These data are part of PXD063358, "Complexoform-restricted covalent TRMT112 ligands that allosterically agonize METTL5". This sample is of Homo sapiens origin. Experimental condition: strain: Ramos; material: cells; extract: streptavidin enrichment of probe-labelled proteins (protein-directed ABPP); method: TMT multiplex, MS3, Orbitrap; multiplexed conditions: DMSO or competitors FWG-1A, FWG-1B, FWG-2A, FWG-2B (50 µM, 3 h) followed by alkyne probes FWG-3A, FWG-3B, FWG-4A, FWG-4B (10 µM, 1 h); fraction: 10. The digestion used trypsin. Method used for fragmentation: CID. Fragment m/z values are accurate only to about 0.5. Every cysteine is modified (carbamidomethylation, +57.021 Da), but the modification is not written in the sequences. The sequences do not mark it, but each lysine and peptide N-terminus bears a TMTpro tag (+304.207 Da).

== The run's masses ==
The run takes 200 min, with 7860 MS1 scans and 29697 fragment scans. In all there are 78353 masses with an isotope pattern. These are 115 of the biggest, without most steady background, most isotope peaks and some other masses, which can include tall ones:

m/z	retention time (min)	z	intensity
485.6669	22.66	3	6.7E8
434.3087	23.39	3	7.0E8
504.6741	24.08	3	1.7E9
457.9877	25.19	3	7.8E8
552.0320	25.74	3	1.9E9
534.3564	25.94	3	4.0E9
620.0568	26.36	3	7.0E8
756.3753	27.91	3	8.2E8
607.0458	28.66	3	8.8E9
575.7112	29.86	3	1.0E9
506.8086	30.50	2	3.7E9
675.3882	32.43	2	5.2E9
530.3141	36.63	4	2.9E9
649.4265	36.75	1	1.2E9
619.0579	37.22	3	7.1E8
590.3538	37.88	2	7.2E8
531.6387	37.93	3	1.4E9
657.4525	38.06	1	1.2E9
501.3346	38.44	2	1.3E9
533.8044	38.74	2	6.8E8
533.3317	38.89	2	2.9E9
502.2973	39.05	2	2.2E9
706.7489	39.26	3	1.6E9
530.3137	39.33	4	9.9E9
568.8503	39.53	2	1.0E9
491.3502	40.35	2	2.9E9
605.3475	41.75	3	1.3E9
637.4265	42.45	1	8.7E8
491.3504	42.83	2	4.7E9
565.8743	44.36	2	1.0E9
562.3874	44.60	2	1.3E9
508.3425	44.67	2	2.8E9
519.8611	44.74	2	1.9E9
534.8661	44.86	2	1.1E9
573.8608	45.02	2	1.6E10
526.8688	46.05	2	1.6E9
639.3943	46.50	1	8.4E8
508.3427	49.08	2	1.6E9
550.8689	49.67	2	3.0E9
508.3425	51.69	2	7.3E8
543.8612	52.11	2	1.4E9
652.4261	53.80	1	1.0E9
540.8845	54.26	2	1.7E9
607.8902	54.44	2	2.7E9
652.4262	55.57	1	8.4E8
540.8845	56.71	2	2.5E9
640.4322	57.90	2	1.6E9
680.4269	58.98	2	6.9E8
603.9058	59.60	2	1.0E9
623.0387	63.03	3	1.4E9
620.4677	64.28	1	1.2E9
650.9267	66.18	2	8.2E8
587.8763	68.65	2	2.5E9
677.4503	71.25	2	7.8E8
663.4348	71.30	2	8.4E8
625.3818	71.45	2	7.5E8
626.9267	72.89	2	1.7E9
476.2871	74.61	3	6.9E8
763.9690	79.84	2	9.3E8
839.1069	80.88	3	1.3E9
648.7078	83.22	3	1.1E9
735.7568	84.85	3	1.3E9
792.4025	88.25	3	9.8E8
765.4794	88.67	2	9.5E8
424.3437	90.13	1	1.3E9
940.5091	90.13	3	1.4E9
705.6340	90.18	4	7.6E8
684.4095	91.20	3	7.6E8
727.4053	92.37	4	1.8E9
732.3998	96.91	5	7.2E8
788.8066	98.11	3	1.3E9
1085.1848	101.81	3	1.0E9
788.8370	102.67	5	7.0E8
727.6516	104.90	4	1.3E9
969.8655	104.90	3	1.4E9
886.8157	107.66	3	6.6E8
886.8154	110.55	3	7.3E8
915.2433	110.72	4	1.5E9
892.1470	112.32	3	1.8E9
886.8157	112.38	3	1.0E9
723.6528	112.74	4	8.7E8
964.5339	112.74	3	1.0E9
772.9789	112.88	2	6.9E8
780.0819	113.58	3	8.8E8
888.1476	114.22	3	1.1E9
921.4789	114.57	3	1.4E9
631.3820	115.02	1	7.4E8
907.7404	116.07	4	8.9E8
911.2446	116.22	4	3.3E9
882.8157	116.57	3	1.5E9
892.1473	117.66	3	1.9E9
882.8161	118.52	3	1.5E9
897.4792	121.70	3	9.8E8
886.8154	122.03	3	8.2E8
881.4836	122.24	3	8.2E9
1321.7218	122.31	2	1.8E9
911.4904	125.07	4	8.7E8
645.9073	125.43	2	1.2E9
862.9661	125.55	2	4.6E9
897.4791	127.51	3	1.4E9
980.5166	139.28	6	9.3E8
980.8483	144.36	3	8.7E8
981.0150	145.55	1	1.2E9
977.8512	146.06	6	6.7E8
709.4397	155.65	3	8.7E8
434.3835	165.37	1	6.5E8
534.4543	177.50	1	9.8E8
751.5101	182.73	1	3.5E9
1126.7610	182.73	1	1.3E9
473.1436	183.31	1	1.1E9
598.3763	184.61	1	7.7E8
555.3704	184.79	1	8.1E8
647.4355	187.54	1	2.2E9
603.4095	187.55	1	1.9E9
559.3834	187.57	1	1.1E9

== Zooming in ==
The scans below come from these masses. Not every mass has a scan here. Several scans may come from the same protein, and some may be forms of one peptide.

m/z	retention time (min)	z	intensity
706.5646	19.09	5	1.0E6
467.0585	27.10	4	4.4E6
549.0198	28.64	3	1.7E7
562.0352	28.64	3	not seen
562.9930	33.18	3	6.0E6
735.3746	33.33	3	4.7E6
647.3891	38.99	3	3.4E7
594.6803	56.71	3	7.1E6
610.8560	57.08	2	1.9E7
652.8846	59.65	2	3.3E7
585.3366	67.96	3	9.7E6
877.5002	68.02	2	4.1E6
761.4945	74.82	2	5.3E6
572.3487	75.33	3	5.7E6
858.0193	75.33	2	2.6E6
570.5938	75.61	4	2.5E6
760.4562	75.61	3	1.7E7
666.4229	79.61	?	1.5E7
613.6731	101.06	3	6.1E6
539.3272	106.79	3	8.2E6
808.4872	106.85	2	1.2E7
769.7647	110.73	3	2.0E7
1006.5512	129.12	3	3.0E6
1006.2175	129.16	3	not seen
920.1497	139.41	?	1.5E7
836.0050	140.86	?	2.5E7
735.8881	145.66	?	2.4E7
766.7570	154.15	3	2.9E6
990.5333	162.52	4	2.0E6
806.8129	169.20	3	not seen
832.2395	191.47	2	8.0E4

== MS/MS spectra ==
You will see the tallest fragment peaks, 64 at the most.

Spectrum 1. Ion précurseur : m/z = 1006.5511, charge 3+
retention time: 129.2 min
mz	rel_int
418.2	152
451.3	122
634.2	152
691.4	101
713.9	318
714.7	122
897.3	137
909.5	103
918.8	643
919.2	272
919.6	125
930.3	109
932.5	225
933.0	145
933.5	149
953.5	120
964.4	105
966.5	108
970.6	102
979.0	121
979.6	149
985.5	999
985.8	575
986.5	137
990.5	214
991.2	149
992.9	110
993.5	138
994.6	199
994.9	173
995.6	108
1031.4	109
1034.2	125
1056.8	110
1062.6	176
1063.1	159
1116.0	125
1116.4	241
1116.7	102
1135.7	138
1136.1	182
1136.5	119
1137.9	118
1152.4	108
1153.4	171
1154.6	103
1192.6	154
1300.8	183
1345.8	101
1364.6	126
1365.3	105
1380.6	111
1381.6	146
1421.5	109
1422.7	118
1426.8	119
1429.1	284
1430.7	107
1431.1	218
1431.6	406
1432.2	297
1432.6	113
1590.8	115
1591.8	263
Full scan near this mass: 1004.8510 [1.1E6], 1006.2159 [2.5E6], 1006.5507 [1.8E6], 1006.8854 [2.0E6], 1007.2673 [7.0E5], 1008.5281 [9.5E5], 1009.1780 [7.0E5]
Peptide call: LLGYNEKPINLQMFIGTADDR via the M+1 peak
Reliability: 0.80
Not ruled out: LLGYNEKPIN[+0.9840]LQMFIGTADDR (confidence 0.15)
Either deamidation, or the instrument picked a heavier isotope.
From: Nuclear factor of activated T-cells, cytoplasmic 3 (NFATC3, Q12968)
Annotated peaks (best match): 418.2 b(1), 634.2 y(6), 713.9 b(7)^2+, 932.5 b(11)^2+, 994.6 b(6), 1062.6 b(13)^2+, 1136.1 b(14)^2+, 1153.4 y(10), 1154.6 y(10) M+1, 1192.6 b(15)^2+, 1364.6 b(19)^2+, 1380.6 y(12), 1426.8 b(7), 1590.8 y(14)

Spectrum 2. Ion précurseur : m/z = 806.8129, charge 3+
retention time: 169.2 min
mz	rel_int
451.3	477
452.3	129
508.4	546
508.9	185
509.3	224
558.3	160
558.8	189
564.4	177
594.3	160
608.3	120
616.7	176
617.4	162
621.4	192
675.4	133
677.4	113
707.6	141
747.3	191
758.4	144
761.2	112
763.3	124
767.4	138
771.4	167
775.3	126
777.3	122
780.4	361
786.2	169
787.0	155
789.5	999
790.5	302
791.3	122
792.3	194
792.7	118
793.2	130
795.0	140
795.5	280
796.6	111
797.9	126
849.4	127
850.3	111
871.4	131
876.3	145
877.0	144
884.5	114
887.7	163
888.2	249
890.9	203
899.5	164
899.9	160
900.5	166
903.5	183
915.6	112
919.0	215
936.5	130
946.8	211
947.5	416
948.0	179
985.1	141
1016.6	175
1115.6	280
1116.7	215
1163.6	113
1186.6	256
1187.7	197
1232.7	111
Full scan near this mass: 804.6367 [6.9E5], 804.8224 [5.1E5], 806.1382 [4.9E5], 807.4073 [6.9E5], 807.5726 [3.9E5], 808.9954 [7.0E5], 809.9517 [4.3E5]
Peptide call: WADLLLVAPLDANTLGK
Reliability: 0.99
From: Phosphopantothenoylcysteine decarboxylase (PPCDC, Q96CD2)
Annotated peaks: 451.3 y(1), 452.3 y(1) M+1, 508.4 y(2), 621.4 y(3), 677.4 b(3), 758.4 y(12)^2+, 899.5 b(14)^2+, 903.5 b(5), 947.5 b(15)-H2O^2+ or b(15)-NH3^2+, 1016.6 b(6), 1115.6 b(7), 1116.7 b(7) M+1, 1186.6 b(8), 1187.7 b(8) M+1, 1232.7 y(9)

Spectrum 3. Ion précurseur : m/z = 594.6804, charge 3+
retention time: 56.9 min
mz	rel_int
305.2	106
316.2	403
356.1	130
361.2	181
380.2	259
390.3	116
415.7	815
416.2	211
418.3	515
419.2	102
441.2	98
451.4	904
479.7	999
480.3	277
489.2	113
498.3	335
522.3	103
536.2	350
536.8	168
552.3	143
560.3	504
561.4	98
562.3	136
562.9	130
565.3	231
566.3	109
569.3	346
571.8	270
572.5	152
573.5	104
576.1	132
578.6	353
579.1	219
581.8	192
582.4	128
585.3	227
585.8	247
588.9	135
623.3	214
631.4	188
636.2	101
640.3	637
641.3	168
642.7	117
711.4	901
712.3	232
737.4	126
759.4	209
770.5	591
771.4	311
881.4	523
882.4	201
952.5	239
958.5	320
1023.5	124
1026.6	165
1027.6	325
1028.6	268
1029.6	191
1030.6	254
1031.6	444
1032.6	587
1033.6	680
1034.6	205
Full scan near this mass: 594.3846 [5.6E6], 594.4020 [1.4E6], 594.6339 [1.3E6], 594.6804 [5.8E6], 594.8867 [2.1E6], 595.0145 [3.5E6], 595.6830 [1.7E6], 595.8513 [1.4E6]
Peptide call: LAAAQAAGLAAAHSVR
Reliability: 0.99
From: Biogenesis of lysosome-related organelles complex 1 subunit 3 (BLOC1S3, Q6QNY0)
Annotated peaks: 356.1 y(7)^2+, 361.2 y(3), 390.3 a(1), 418.3 b(1), 419.2 b(1) M+1, 441.2 y(9)^2+, 479.7 b(8)^2+, 489.2 b(2), 498.3 y(4), 536.2 b(9)^2+, 552.3 y(5)-NH3, 560.3 b(3), 561.4 b(3) M+1, 562.9 b(10)-H2O^2+, 569.3 y(5), 571.8 b(10)^2+, 588.9 precursor-H2O^3+, 631.4 b(4), 640.3 y(6), 641.3 y(6) M+1, 711.4 y(7) or b(13)^2+, 759.4 b(5), 881.4 y(9), 882.4 y(9) M+1, 952.5 y(10), 958.5 b(8), 1023.5 y(11)

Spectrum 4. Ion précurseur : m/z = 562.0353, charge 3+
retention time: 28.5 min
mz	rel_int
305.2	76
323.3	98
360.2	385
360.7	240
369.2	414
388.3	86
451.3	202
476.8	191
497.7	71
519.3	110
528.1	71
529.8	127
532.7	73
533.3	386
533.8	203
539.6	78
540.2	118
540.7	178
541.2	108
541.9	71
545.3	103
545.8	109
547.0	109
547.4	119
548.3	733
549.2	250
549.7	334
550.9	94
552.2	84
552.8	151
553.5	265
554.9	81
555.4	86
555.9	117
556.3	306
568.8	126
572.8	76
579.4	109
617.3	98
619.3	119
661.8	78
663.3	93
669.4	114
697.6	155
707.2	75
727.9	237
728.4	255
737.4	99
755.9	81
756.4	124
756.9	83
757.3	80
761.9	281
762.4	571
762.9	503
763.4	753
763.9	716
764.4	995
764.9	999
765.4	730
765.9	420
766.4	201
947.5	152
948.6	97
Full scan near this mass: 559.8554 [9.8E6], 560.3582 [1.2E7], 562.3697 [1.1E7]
Peptide call: KTNLAPK
Reliability: 0.95
From: Replication termination factor 2 (RTF2, Q9BY42)
Annotated peaks: 369.2 b(1)^2+, 451.3 y(1), 476.8 b(3)^2+, 533.3 b(4)^2+, 548.3 y(2), 549.2 y(2) M+1, 556.3 precursor-H2O^3+, 568.8 b(5)^2+, 617.3 b(6)^2+, 619.3 y(3), 737.4 b(1), 947.5 y(6), 948.6 y(6) M+1

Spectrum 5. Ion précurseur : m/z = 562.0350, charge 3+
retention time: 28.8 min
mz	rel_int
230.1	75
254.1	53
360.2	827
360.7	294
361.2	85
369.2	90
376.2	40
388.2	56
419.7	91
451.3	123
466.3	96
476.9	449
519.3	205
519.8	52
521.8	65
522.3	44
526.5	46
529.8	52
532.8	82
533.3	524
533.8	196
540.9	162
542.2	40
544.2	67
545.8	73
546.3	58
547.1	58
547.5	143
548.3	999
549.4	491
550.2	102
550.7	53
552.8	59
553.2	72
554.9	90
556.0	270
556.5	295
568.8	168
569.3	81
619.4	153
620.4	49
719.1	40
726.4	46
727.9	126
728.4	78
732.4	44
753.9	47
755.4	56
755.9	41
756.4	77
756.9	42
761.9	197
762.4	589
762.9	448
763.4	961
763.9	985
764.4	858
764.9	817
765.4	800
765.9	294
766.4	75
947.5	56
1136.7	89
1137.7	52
Same precursor as scan 4 and at about the same time. The peaks in common include scan 4's b(1)^2+, b(3)^2+, b(4)^2+, b(5)^2+, y(1), y(2), y(3) and y(6).
Peptide call: KTNLAPK
Reliability: 0.99
From: Replication termination factor 2 (RTF2, Q9BY42)
Annotated peaks: 369.2 b(1)^2+, 419.7 b(2)^2+, 451.3 y(1), 476.9 b(3)^2+, 533.3 b(4)^2+, 548.3 y(2), 549.4 y(2) M+1, 556.0 precursor-H2O^3+, 568.8 b(5)^2+, 619.4 y(3), 620.4 y(3) M+1, 732.4 y(4), 947.5 y(6), 1136.7 b(5), 1137.7 b(5) M+1

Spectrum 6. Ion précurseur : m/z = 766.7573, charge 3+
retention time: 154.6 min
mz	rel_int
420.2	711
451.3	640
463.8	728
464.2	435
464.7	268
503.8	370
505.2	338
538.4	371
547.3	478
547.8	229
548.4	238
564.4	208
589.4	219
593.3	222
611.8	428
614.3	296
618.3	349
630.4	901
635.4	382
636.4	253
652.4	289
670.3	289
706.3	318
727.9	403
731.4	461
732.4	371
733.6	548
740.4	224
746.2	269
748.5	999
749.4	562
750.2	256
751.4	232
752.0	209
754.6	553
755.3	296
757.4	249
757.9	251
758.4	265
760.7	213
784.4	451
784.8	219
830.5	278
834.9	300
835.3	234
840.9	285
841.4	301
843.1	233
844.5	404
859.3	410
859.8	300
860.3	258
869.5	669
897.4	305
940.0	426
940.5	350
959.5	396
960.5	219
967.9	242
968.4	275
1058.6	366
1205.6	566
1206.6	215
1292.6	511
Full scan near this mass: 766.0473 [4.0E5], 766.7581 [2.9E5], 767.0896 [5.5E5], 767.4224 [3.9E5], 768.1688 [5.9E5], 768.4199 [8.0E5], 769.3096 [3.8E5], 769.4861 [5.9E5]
Peptide call: DPIPAAHSFVDLLLCVAR
Reliability: 0.99
From: Integrator complex assembly factor BRAT1 (BRAT1, Q6PJG6)
Annotated peaks: 420.2 b(1), 503.8 b(7)^2+, 505.2 y(4), 547.3 b(8)^2+, 618.3 y(5), 630.4 b(3), 670.3 b(10)^2+, 727.9 b(11)^2+, 731.4 y(6), 760.7 precursor-H2O^3+, 784.4 b(12)^2+, 834.9 y(15)^2+, 841.4 b(13)^2+, 844.5 y(7), 869.5 b(6), 897.4 b(14)^2+, 940.0 y(17)^2+, 959.5 y(8), 960.5 y(8) M+1, 1058.6 y(9), 1205.6 y(10), 1206.6 y(10) M+1, 1292.6 y(11)

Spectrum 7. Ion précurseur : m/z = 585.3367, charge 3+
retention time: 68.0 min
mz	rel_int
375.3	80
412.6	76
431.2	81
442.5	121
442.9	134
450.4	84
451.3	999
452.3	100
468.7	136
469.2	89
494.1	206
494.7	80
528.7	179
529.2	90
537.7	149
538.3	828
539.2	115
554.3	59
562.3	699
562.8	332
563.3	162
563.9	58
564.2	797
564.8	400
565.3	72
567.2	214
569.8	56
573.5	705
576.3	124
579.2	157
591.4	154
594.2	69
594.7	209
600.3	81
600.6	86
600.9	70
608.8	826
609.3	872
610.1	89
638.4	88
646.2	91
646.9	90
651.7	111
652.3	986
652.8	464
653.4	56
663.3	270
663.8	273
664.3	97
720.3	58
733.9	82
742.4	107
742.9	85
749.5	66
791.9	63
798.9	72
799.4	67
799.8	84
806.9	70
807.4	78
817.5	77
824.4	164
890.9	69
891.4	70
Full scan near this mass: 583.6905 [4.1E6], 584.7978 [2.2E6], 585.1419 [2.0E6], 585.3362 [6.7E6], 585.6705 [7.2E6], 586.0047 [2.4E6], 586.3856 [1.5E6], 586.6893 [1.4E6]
Peptide call: YATALYSAASK
Reliability: 0.90
From: ATP synthase peripheral stalk subunit OSCP, mitochondrial (ATP5PO, P48047)
Annotated peaks: 412.6 b(5)^2+, 451.3 y(1), 452.3 y(1) M+1, 494.1 b(6)^2+, 537.7 b(7)^2+, 538.3 y(2), 564.2 b(8)-H2O^2+, 573.5 b(8)^2+, 591.4 y(3)-H2O, 608.8 b(9)^2+ or y(9)^2+, 609.3 y(3), 652.3 b(10)^2+, 663.3 y(4)-NH3, 749.5 y(5)-H2O, 824.4 b(5)

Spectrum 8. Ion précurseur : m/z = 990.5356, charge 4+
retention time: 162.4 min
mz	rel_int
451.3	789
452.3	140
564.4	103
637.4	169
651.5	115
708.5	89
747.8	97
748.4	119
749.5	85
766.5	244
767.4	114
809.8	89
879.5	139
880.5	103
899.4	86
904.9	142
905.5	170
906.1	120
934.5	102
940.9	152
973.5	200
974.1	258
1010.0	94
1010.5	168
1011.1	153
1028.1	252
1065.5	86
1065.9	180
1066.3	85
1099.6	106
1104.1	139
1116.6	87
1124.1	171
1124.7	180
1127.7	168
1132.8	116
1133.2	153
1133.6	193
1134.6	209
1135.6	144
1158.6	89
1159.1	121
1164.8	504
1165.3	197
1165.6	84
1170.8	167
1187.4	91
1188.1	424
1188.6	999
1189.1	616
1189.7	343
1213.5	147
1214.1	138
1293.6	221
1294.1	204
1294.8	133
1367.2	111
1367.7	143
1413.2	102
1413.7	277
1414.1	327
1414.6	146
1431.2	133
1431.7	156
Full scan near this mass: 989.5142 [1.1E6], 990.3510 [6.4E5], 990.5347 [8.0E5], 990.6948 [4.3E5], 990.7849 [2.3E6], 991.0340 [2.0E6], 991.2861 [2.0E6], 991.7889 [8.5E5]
Peptide call: W[+31.9898]ELLQQM[+15.9949]NVGTRPINLEPIFQGYIDSLK
Reliability: 0.80
From: Keratin, type II cytoskeletal 2 epidermal (KRT2, P35908) (or a close relative), a common contaminant, if the peptide is right
Annotated peaks: 451.3 y(1), 452.3 y(1) M+1, 564.4 y(2), 651.5 y(3), 766.5 y(4), 767.4 y(4) M+1, 879.5 y(5), 904.9 b(12)^2+, 1010.0 b(14)^2+, 1099.6 y(7), 1116.6 b(6)-H2O, 1124.1 b(16)^2+, 1134.6 b(6), 1135.6 b(6) M+1, 1188.6 b(17)^2+, 1293.6 b(19)^2+, 1413.7 y(22)^2+

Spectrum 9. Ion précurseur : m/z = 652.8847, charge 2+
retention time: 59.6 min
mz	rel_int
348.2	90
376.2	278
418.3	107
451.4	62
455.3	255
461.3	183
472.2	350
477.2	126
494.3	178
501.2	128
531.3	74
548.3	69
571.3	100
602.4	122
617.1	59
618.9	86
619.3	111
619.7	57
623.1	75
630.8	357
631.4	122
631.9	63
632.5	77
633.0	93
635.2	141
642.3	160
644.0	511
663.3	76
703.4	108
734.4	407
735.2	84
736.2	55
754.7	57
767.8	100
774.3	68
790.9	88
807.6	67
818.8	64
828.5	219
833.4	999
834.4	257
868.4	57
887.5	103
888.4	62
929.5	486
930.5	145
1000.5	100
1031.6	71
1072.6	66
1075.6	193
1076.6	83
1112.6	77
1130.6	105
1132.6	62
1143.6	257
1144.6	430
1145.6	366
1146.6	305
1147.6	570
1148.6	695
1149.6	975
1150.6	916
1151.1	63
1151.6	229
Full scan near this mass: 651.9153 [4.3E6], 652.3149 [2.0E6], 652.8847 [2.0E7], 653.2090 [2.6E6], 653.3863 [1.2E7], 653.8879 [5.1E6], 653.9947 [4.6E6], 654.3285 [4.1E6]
Peptide call: ATWAVPTVR
Reliability: 0.99
From: Integrator complex assembly factor BRAT1 (BRAT1, Q6PJG6)
Annotated peaks: 348.2 a(1), 376.2 b(1), 455.3 y(4)-NH3, 472.2 y(4), 477.2 b(2), 571.3 y(5), 642.3 y(6), 644.0 precursor-H2O^2+, 663.3 b(3), 734.4 b(4), 828.5 y(7), 833.4 b(5), 834.4 b(5) M+1, 929.5 y(8), 1031.6 b(7), 1112.6 b(8)-H2O, 1130.6 b(8)

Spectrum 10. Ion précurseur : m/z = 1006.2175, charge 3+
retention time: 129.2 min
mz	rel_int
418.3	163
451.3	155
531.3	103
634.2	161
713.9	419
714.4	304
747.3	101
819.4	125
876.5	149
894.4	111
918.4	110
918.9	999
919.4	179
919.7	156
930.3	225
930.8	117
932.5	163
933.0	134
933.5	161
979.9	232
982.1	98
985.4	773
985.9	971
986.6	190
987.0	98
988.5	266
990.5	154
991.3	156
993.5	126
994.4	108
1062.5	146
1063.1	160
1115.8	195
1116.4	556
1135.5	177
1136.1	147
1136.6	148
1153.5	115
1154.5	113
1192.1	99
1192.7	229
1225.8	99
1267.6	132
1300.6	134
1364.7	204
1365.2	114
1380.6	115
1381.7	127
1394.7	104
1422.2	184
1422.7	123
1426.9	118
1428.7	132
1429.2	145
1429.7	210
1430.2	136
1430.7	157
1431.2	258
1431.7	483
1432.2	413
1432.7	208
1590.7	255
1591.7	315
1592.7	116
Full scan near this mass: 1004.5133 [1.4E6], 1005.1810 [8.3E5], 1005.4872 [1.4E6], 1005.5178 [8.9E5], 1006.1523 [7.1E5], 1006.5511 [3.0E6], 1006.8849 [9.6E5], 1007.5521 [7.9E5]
Peptide call: LLGYNEKPINLQMFIGTADDR
Reliability: 0.99
From: Nuclear factor of activated T-cells, cytoplasmic 3 (NFATC3, Q12968)
Annotated peaks: 418.3 b(1), 531.3 b(2), 634.2 y(6), 713.9 b(7)^2+, 747.3 y(7), 876.5 y(8)-H2O or b(10)^2+, 894.4 y(8), 932.5 b(11)^2+, 1062.5 b(13)^2+, 1136.1 b(14)^2+, 1153.5 y(10), 1192.7 b(15)^2+, 1300.6 y(20)^2+, 1364.7 b(19)^2+, 1380.6 y(12), 1422.2 b(20)^2+, 1426.9 b(7), 1590.7 y(14)

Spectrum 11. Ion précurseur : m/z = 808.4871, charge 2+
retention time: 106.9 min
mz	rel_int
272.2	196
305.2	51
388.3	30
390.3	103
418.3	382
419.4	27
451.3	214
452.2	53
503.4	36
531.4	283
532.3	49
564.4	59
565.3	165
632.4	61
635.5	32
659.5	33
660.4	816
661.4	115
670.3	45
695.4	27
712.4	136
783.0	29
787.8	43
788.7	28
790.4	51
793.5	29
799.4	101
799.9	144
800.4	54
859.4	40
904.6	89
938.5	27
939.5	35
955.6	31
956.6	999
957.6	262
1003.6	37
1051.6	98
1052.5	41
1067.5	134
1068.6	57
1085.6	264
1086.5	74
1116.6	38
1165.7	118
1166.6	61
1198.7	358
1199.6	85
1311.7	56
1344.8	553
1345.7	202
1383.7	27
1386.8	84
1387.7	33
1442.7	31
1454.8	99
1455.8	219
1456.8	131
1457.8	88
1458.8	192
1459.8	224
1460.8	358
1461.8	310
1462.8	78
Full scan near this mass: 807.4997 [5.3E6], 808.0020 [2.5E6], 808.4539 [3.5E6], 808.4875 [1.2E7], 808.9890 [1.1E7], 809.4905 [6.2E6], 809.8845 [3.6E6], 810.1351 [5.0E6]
Peptide call: LIEPFFNK
Reliability: 0.99
From: Poly(A)-specific ribonuclease PARN (PARN, O95453)
Annotated peaks: 390.3 a(1), 418.3 b(1), 419.4 b(1) M+1, 451.3 y(1), 452.2 y(1) M+1, 503.4 a(2), 531.4 b(2), 532.3 b(2) M+1, 565.3 y(2), 632.4 a(3), 660.4 b(3), 661.4 b(3) M+1, 695.4 y(3)-NH3, 712.4 y(3), 799.4 precursor-H2O^2+, 859.4 y(4), 904.6 b(5), 938.5 y(5)-H2O, 939.5 y(5)-NH3, 956.6 y(5), 957.6 y(5) M+1, 1051.6 b(6), 1052.5 b(6) M+1, 1067.5 y(6)-H2O, 1085.6 y(6), 1086.5 y(6) M+1, 1165.7 b(7), 1166.6 b(7) M+1, 1198.7 y(7), 1199.6 y(7) M+1

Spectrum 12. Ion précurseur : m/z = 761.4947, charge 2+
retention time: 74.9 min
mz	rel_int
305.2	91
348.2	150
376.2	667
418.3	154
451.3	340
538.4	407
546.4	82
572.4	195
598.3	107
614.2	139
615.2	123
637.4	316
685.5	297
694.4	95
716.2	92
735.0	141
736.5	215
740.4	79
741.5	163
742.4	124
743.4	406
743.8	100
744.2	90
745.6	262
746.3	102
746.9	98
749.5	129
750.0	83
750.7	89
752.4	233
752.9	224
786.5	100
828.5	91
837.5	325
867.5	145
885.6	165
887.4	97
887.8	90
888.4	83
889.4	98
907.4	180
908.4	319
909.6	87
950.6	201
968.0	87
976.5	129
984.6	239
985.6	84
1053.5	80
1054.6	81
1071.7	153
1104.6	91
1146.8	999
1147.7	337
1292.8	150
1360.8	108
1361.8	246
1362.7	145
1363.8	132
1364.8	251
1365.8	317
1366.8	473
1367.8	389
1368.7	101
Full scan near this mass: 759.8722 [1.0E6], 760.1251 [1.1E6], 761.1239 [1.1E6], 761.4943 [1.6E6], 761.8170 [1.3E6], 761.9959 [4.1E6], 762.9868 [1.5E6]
Peptide call: APVLTVVSK
Reliability: 0.99
From: Unconventional myosin-XIX (MYO19, Q96H55)
Annotated peaks: 348.2 a(1), 376.2 b(1), 451.3 y(1), 538.4 y(2), 572.4 b(3), 637.4 y(3), 685.5 b(4), 736.5 y(4), 752.4 precursor-H2O^2+, 786.5 b(5), 837.5 y(5), 867.5 b(6)-H2O, 885.6 b(6), 950.6 y(6), 984.6 b(7), 985.6 b(7) M+1, 1071.7 b(8), 1146.8 y(8), 1147.7 y(8) M+1

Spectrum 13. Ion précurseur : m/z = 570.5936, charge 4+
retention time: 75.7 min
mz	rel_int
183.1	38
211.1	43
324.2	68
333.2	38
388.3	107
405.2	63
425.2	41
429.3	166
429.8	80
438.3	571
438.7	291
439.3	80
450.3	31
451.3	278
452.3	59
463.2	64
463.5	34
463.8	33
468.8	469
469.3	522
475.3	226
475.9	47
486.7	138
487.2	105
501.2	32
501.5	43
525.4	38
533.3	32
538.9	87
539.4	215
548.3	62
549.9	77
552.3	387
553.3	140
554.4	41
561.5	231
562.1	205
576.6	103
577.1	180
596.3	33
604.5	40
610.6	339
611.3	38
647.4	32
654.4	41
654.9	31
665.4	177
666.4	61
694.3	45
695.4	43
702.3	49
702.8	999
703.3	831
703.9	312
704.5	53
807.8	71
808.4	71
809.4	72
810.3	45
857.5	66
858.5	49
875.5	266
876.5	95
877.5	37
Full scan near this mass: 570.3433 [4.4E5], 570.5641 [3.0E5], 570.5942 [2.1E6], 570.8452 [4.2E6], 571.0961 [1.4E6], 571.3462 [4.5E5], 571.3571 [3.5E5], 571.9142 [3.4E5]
Peptide call: DQFNYKPILTK
Reliability: 0.99
From: Centrosomal protein of 44 kDa (CEP44, Q9C0F1)
Annotated peaks: 429.3 y(5)-H2O^2+, 438.3 y(5)^2+, 451.3 y(1), 452.3 y(1) M+1, 486.7 b(5)^2+, 548.3 b(2), 552.3 y(2), 553.3 y(2) M+1, 647.4 y(3)-H2O, 654.4 y(6)^2+, 665.4 y(3), 666.4 y(3) M+1, 702.8 b(6)^2+, 809.4 b(4), 810.3 b(4) M+1, 875.5 y(5), 876.5 y(5) M+1

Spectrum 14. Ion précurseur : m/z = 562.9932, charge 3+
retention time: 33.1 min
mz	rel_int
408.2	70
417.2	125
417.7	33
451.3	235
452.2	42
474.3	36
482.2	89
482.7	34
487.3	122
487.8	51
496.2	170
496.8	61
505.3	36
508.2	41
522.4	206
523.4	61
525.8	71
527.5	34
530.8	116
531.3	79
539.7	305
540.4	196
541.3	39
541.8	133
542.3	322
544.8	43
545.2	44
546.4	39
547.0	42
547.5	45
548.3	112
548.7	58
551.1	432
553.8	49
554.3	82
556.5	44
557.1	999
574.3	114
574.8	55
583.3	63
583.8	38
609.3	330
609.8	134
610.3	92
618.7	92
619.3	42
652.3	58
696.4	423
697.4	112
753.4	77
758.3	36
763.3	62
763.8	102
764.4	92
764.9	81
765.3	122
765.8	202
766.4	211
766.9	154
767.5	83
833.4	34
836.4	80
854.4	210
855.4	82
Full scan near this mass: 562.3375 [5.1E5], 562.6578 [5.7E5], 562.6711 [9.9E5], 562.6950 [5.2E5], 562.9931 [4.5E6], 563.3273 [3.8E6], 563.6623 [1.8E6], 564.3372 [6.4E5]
Peptide call: SLFTTHSSAK
Reliability: 0.99
From: Replication termination factor 2 (RTF2, Q9BY42)
Annotated peaks: 417.2 y(5)^2+, 451.3 y(1), 452.2 y(1) M+1, 487.3 b(6)-H2O^2+ or b(2)-H2O, 496.2 b(6)^2+, 522.4 y(2), 523.4 y(2) M+1, 530.8 b(7)-H2O^2+, 539.7 b(7)^2+, 557.1 precursor-H2O^3+, 574.3 b(8)-H2O^2+, 609.3 y(3), 609.8 b(9)-H2O^2+, 652.3 b(3), 696.4 y(4), 697.4 y(4) M+1, 753.4 b(4), 833.4 y(5), 836.4 b(5)-H2O, 854.4 b(5), 855.4 b(5) M+1

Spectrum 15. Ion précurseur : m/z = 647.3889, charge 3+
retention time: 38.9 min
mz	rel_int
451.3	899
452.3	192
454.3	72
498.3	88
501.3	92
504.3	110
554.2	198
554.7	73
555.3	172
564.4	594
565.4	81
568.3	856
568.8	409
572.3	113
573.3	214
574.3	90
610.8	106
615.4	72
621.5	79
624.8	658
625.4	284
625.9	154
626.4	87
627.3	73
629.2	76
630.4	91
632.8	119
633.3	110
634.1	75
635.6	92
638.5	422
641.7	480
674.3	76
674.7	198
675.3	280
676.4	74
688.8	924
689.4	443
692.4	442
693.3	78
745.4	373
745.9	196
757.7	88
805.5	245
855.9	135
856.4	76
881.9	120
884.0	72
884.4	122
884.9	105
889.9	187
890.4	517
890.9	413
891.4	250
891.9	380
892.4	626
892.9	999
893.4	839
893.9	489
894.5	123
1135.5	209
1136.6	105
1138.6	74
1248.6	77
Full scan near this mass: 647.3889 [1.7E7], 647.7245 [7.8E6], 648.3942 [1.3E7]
Peptide call: RPYTNAQIQIK
Reliability: 0.99
From: Cell division cycle 7-related protein kinase (CDC7, O00311)
Annotated peaks: 451.3 y(1), 452.3 y(1) M+1, 504.3 b(6)^2+, 564.4 y(2), 565.4 y(2) M+1, 568.3 b(7)^2+, 610.8 y(8)^2+, 624.8 b(8)^2+, 641.7 precursor-H2O^3+, 674.3 y(3)-H2O, 688.8 b(9)^2+, 692.4 y(3), 745.4 b(10)^2+, 805.5 y(4), 1135.5 b(7), 1136.6 b(7) M+1, 1248.6 b(8)

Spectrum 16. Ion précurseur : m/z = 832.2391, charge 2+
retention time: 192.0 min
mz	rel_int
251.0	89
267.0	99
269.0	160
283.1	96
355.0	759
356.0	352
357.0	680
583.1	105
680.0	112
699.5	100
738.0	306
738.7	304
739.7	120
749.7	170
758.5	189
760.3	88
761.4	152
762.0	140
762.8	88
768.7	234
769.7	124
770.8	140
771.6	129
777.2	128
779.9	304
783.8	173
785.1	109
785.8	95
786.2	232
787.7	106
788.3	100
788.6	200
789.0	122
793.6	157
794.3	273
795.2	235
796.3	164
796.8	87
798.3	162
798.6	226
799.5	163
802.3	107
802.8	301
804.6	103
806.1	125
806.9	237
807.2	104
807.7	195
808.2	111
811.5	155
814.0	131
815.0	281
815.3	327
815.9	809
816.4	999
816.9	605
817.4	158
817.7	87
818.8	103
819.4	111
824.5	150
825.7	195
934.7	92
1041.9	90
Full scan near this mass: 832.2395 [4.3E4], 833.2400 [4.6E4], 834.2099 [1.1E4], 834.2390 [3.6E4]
Peptide call: unidentified

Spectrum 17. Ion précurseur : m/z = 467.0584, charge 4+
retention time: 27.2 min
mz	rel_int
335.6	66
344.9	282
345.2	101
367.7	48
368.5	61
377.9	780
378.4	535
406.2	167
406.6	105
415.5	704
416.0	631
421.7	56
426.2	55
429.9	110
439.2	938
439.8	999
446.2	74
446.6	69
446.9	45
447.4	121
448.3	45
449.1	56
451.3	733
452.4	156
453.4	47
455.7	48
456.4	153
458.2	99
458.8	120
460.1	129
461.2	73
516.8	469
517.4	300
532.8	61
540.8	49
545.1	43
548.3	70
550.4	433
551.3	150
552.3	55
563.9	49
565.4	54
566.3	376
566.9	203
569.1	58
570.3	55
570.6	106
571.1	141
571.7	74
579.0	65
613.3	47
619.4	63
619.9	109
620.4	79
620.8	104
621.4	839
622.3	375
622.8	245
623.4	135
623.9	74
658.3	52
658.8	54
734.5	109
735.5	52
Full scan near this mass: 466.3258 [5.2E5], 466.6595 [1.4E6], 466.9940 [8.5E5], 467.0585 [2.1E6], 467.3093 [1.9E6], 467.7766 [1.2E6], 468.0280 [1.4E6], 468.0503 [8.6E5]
Peptide call: KTGHVIAVK
Reliability: 0.85
From: Dual specificity mitogen-activated protein kinase kinase 7 (MAP2K7, O14733)
Annotated peaks: 451.3 y(1), 452.4 y(1) M+1, 516.8 b(4)^2+, 550.4 y(2), 551.3 y(2) M+1, 566.3 b(5)^2+, 621.4 y(3), 622.3 y(3) M+1, 622.8 b(6)^2+, 734.5 y(4), 735.5 y(4) M+1

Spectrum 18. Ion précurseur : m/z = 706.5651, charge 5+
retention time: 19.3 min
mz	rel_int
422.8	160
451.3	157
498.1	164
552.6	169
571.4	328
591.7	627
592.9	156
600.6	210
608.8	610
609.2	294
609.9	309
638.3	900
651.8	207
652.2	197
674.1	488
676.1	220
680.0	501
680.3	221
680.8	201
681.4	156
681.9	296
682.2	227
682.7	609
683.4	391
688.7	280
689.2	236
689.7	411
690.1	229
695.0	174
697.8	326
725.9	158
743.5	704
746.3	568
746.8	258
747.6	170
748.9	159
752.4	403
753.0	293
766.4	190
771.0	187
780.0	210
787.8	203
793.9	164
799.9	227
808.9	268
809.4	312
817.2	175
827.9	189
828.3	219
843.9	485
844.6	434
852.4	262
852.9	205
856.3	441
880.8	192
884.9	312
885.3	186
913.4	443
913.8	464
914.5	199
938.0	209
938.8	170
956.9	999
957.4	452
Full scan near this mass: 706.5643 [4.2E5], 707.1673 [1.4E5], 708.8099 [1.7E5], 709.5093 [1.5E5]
Peptide call: YGSGGGSKGGSISGGGYGSGGGKHSSGGGSR
Reliability: 0.90
From: Keratin, type II cytoskeletal 2 epidermal (KRT2, P35908) (or a close relative), a common contaminant
Annotated peaks: 752.4 b(11)^2+, 827.9 y(15)^2+, 852.4 b(7)-H2O or b(13)^2+, 856.3 y(16)^2+, 884.9 y(17)^2+, 913.8 y(18)^2+, 938.0 b(16)^2+, 956.9 y(19)^2+

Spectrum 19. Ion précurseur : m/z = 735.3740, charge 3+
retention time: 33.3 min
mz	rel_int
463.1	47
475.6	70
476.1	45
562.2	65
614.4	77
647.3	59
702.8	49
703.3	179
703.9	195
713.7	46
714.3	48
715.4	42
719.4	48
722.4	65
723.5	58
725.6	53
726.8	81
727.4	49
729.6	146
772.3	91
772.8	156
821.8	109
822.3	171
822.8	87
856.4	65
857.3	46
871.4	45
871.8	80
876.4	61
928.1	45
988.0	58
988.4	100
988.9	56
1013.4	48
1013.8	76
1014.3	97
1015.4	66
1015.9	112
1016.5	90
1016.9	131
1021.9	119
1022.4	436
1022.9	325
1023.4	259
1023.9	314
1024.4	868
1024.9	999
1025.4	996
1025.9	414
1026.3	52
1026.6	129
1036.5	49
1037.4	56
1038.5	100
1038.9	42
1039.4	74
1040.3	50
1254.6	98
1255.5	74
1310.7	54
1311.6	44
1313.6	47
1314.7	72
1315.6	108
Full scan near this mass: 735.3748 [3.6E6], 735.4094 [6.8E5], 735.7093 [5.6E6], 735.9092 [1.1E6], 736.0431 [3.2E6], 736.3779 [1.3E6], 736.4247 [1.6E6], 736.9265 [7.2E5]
Peptide call: GGGGGGFRGFSSGSAVVSGGSR
Reliability: 0.90
From: Keratin, type II cytoskeletal 2 epidermal (KRT2, P35908) (or a close relative), a common contaminant
Annotated peaks: 562.2 y(6), 647.3 b(6), 729.6 precursor-H2O^3+, 772.8 b(15)^2+, 822.3 b(16)^2+, 871.4 b(17)^2+, 876.4 y(10), 1015.9 b(21)^2+, 1254.6 y(14), 1255.5 y(14) M+1, 1310.7 b(12)-H2O, 1311.6 b(12)-H2O M+1

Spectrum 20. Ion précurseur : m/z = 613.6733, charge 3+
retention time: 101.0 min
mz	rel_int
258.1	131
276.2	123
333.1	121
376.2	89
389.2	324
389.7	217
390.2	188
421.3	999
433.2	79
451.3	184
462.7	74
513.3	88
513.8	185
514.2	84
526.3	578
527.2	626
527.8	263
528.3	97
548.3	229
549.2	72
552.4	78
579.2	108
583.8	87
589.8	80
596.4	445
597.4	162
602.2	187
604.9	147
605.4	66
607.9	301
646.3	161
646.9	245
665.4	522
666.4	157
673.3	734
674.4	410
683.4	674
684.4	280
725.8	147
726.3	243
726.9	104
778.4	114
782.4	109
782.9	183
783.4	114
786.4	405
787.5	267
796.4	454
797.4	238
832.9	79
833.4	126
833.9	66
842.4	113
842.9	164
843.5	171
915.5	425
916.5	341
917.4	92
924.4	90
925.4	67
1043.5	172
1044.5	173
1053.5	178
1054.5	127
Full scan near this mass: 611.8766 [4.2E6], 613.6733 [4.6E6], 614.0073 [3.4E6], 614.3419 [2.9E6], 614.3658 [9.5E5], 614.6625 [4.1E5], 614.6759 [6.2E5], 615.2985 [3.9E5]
Peptide call: AGYSLQELFHLTR
Reliability: 0.99
From: RNA polymerase II-associated protein 1 (RPAP1, Q9BWH6)
Annotated peaks: 258.1 y(2)-H2O, 276.2 y(2), 376.2 b(1), 389.2 y(3), 433.2 b(2), 462.7 b(6)^2+, 526.3 y(4), 527.2 b(7)^2+, 579.2 y(9)^2+, 583.8 b(8)^2+, 596.4 b(3), 597.4 b(3) M+1, 607.9 precursor-H2O^3+, 665.4 b(4)-H2O, 666.4 b(4)-H2O M+1, 673.3 y(5), 674.4 y(5) M+1, 683.4 b(4), 684.4 b(4) M+1, 725.8 b(10)^2+, 782.9 b(11)^2+, 786.4 y(6), 787.5 y(6) M+1, 796.4 b(5), 797.4 b(5) M+1, 832.9 b(12)^2+, 915.5 y(7), 924.4 b(6), 925.4 b(6) M+1, 1043.5 y(8), 1053.5 b(7), 1054.5 b(7) M+1

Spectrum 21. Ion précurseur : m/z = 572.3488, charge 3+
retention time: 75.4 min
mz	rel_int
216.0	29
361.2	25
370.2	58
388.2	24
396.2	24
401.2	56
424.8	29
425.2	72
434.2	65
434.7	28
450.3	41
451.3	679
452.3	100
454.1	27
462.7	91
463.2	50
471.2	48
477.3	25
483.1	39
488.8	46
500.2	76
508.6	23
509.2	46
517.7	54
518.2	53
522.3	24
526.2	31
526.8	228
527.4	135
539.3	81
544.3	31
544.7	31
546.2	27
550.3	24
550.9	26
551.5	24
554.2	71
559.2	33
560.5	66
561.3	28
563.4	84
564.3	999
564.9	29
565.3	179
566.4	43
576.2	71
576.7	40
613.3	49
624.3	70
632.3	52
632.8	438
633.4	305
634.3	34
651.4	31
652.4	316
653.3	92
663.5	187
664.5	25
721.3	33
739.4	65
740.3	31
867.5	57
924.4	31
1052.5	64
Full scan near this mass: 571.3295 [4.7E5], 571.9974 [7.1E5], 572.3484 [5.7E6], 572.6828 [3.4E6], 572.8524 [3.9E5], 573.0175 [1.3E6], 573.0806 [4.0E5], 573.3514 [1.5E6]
Peptide call: SFLSQGQVLK
Reliability: 0.98
From: ATP synthase peripheral stalk subunit OSCP, mitochondrial (ATP5PO, P48047)
Annotated peaks: 424.8 y(5)^2+, 451.3 y(1), 452.3 y(1) M+1, 462.7 b(6)^2+, 488.8 y(6)^2+, 526.8 b(7)^2+, 539.3 b(2), 564.3 y(2), 632.8 b(9)^2+, 652.4 b(3), 653.3 b(3) M+1, 663.5 y(3), 664.5 y(3) M+1, 721.3 b(4)-H2O, 739.4 b(4), 740.3 b(4) M+1, 867.5 b(5), 924.4 b(6), 1052.5 b(7)

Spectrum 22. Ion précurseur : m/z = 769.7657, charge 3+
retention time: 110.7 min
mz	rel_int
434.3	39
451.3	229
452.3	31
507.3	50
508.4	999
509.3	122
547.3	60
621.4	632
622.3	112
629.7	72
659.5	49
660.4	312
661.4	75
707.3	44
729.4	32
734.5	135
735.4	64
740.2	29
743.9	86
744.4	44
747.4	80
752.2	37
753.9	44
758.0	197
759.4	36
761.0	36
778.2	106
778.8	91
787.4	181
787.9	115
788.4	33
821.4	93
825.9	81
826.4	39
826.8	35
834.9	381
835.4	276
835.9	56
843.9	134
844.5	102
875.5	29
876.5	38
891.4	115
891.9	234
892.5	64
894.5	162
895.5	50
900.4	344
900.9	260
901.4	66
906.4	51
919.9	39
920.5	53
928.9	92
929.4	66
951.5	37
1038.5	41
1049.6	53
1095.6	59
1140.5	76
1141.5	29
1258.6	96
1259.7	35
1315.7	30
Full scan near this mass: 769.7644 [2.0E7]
Peptide call: EIISFGSGYGGNSLLGK
Reliability: 0.99
From: Phosphoenolpyruvate carboxykinase [GTP], mitochondrial (PCK2, Q16822) (or a close relative)
Annotated peaks: 451.3 y(1), 452.3 y(1) M+1, 508.4 y(2), 509.3 y(2) M+1, 547.3 b(2), 621.4 y(3), 622.3 y(3) M+1, 660.4 b(3), 661.4 b(3) M+1, 707.3 y(12)^2+, 729.4 b(4)-H2O, 734.5 y(4), 735.4 y(4) M+1, 743.9 b(12)^2+, 747.4 b(4), 787.4 b(13)^2+, 821.4 y(5), 834.9 b(14)-H2O^2+, 843.9 b(14)^2+, 876.5 b(5)-H2O, 891.4 b(15)-H2O^2+, 894.5 b(5), 895.5 b(5) M+1, 900.4 b(15)^2+, 951.5 b(6), 1038.5 b(7), 1049.6 y(8), 1095.6 b(8), 1258.6 b(9), 1259.7 b(9) M+1, 1315.7 b(10)

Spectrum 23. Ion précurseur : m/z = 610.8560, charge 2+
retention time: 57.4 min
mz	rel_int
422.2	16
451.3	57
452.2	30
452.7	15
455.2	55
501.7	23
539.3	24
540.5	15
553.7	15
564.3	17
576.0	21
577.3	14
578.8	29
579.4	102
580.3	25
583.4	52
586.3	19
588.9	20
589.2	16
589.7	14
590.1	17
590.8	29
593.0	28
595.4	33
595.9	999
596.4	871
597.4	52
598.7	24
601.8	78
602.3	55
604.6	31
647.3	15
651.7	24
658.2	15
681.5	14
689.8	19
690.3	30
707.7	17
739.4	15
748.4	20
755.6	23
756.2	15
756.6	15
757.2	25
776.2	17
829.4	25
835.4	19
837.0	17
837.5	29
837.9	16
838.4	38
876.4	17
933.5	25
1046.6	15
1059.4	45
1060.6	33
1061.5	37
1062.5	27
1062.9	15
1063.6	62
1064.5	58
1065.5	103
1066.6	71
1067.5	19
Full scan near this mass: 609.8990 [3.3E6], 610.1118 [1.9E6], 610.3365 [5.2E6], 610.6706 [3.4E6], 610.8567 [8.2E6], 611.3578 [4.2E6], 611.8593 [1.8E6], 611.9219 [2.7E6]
Peptide call: SGWIQGLR
Reliability: 0.90
From: Integrator complex assembly factor BRAT1 (BRAT1, Q6PJG6)
Annotated peaks: 748.4 b(4), 829.4 y(7), 933.5 b(6)

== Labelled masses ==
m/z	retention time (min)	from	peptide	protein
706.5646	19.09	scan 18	YGSGGGSKGGSISGGGYGSGGGKHSSGGGSR	KRT2 (or a close relative), a contaminant
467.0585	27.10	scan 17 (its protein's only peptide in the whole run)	KTGHVIAVK	MAP2K7 (rests on one peptide)
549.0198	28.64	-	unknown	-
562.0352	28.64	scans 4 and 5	KTNLAPK	RTF2
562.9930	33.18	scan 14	SLFTTHSSAK	RTF2
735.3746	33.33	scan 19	GGGGGGFRGFSSGSAVVSGGSR	KRT2 (or a close relative), a contaminant
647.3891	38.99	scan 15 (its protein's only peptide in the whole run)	RPYTNAQIQIK	CDC7 (rests on one peptide)
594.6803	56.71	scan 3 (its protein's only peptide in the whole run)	LAAAQAAGLAAAHSVR	BLOC1S3 (rests on one peptide)
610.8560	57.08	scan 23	SGWIQGLR	BRAT1
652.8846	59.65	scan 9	ATWAVPTVR	BRAT1
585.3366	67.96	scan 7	YATALYSAASK	ATP5PO
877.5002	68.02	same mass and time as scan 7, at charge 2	YATALYSAASK	ATP5PO
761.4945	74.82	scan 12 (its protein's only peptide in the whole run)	APVLTVVSK	MYO19 (rests on one peptide)
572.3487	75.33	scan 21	SFLSQGQVLK	ATP5PO
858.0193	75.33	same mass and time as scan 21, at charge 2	SFLSQGQVLK	ATP5PO
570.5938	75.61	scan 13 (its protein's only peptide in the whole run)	DQFNYKPILTK	CEP44 (rests on one peptide)
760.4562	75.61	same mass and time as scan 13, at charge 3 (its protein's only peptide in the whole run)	DQFNYKPILTK	CEP44 (rests on one peptide)
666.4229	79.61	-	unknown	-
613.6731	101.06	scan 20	AGYSLQELFHLTR	RPAP1
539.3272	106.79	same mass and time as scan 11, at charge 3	LIEPFFNK	PARN
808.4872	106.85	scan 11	LIEPFFNK	PARN
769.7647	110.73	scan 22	EIISFGSGYGGNSLLGK	PCK2 (or a close relative)
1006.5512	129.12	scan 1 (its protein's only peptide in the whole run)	LLGYNEKPINLQMFIGTADDR via the M+1 peak (uncertain)	NFATC3 (rests on one peptide)
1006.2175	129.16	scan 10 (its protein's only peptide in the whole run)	LLGYNEKPINLQMFIGTADDR	NFATC3 (rests on one peptide)
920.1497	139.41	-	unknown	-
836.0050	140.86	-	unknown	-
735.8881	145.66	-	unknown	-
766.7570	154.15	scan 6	DPIPAAHSFVDLLLCVAR	BRAT1
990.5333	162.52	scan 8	W[+31.9898]ELLQQM[+15.9949]NVGTRPINLEPIFQGYIDSLK (uncertain)	KRT2 (or a close relative), a contaminant, if the peptide is right
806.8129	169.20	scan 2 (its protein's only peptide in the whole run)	WADLLLVAPLDANTLGK	PPCDC (rests on one peptide)
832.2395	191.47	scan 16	unknown	-

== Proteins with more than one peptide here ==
- Scans 4, 5 and 14: 2 peptides of Replication termination factor 2 (RTF2, Q9BY42). These scans cover residues 239-245 and 280-289 of its 306 residues.
- Scans 6, 9 and 23: 3 peptides of Integrator complex assembly factor BRAT1 (BRAT1, Q6PJG6). These scans cover residues 112-128 and 251-268 of its 821 residues.
- Scans 7 and 21: 2 peptides of ATP synthase peripheral stalk subunit OSCP, mitochondrial (ATP5PO, P48047). These scans cover residues 41-51 and 163-172 of its 213 residues.
- Scans 18 and 19: 2 peptides of Keratin, type II cytoskeletal 2 epidermal (KRT2, P35908), a common contaminant. These scans cover residues 13-34 and 573-603 of its 639 residues. Scan 8 may belong here too.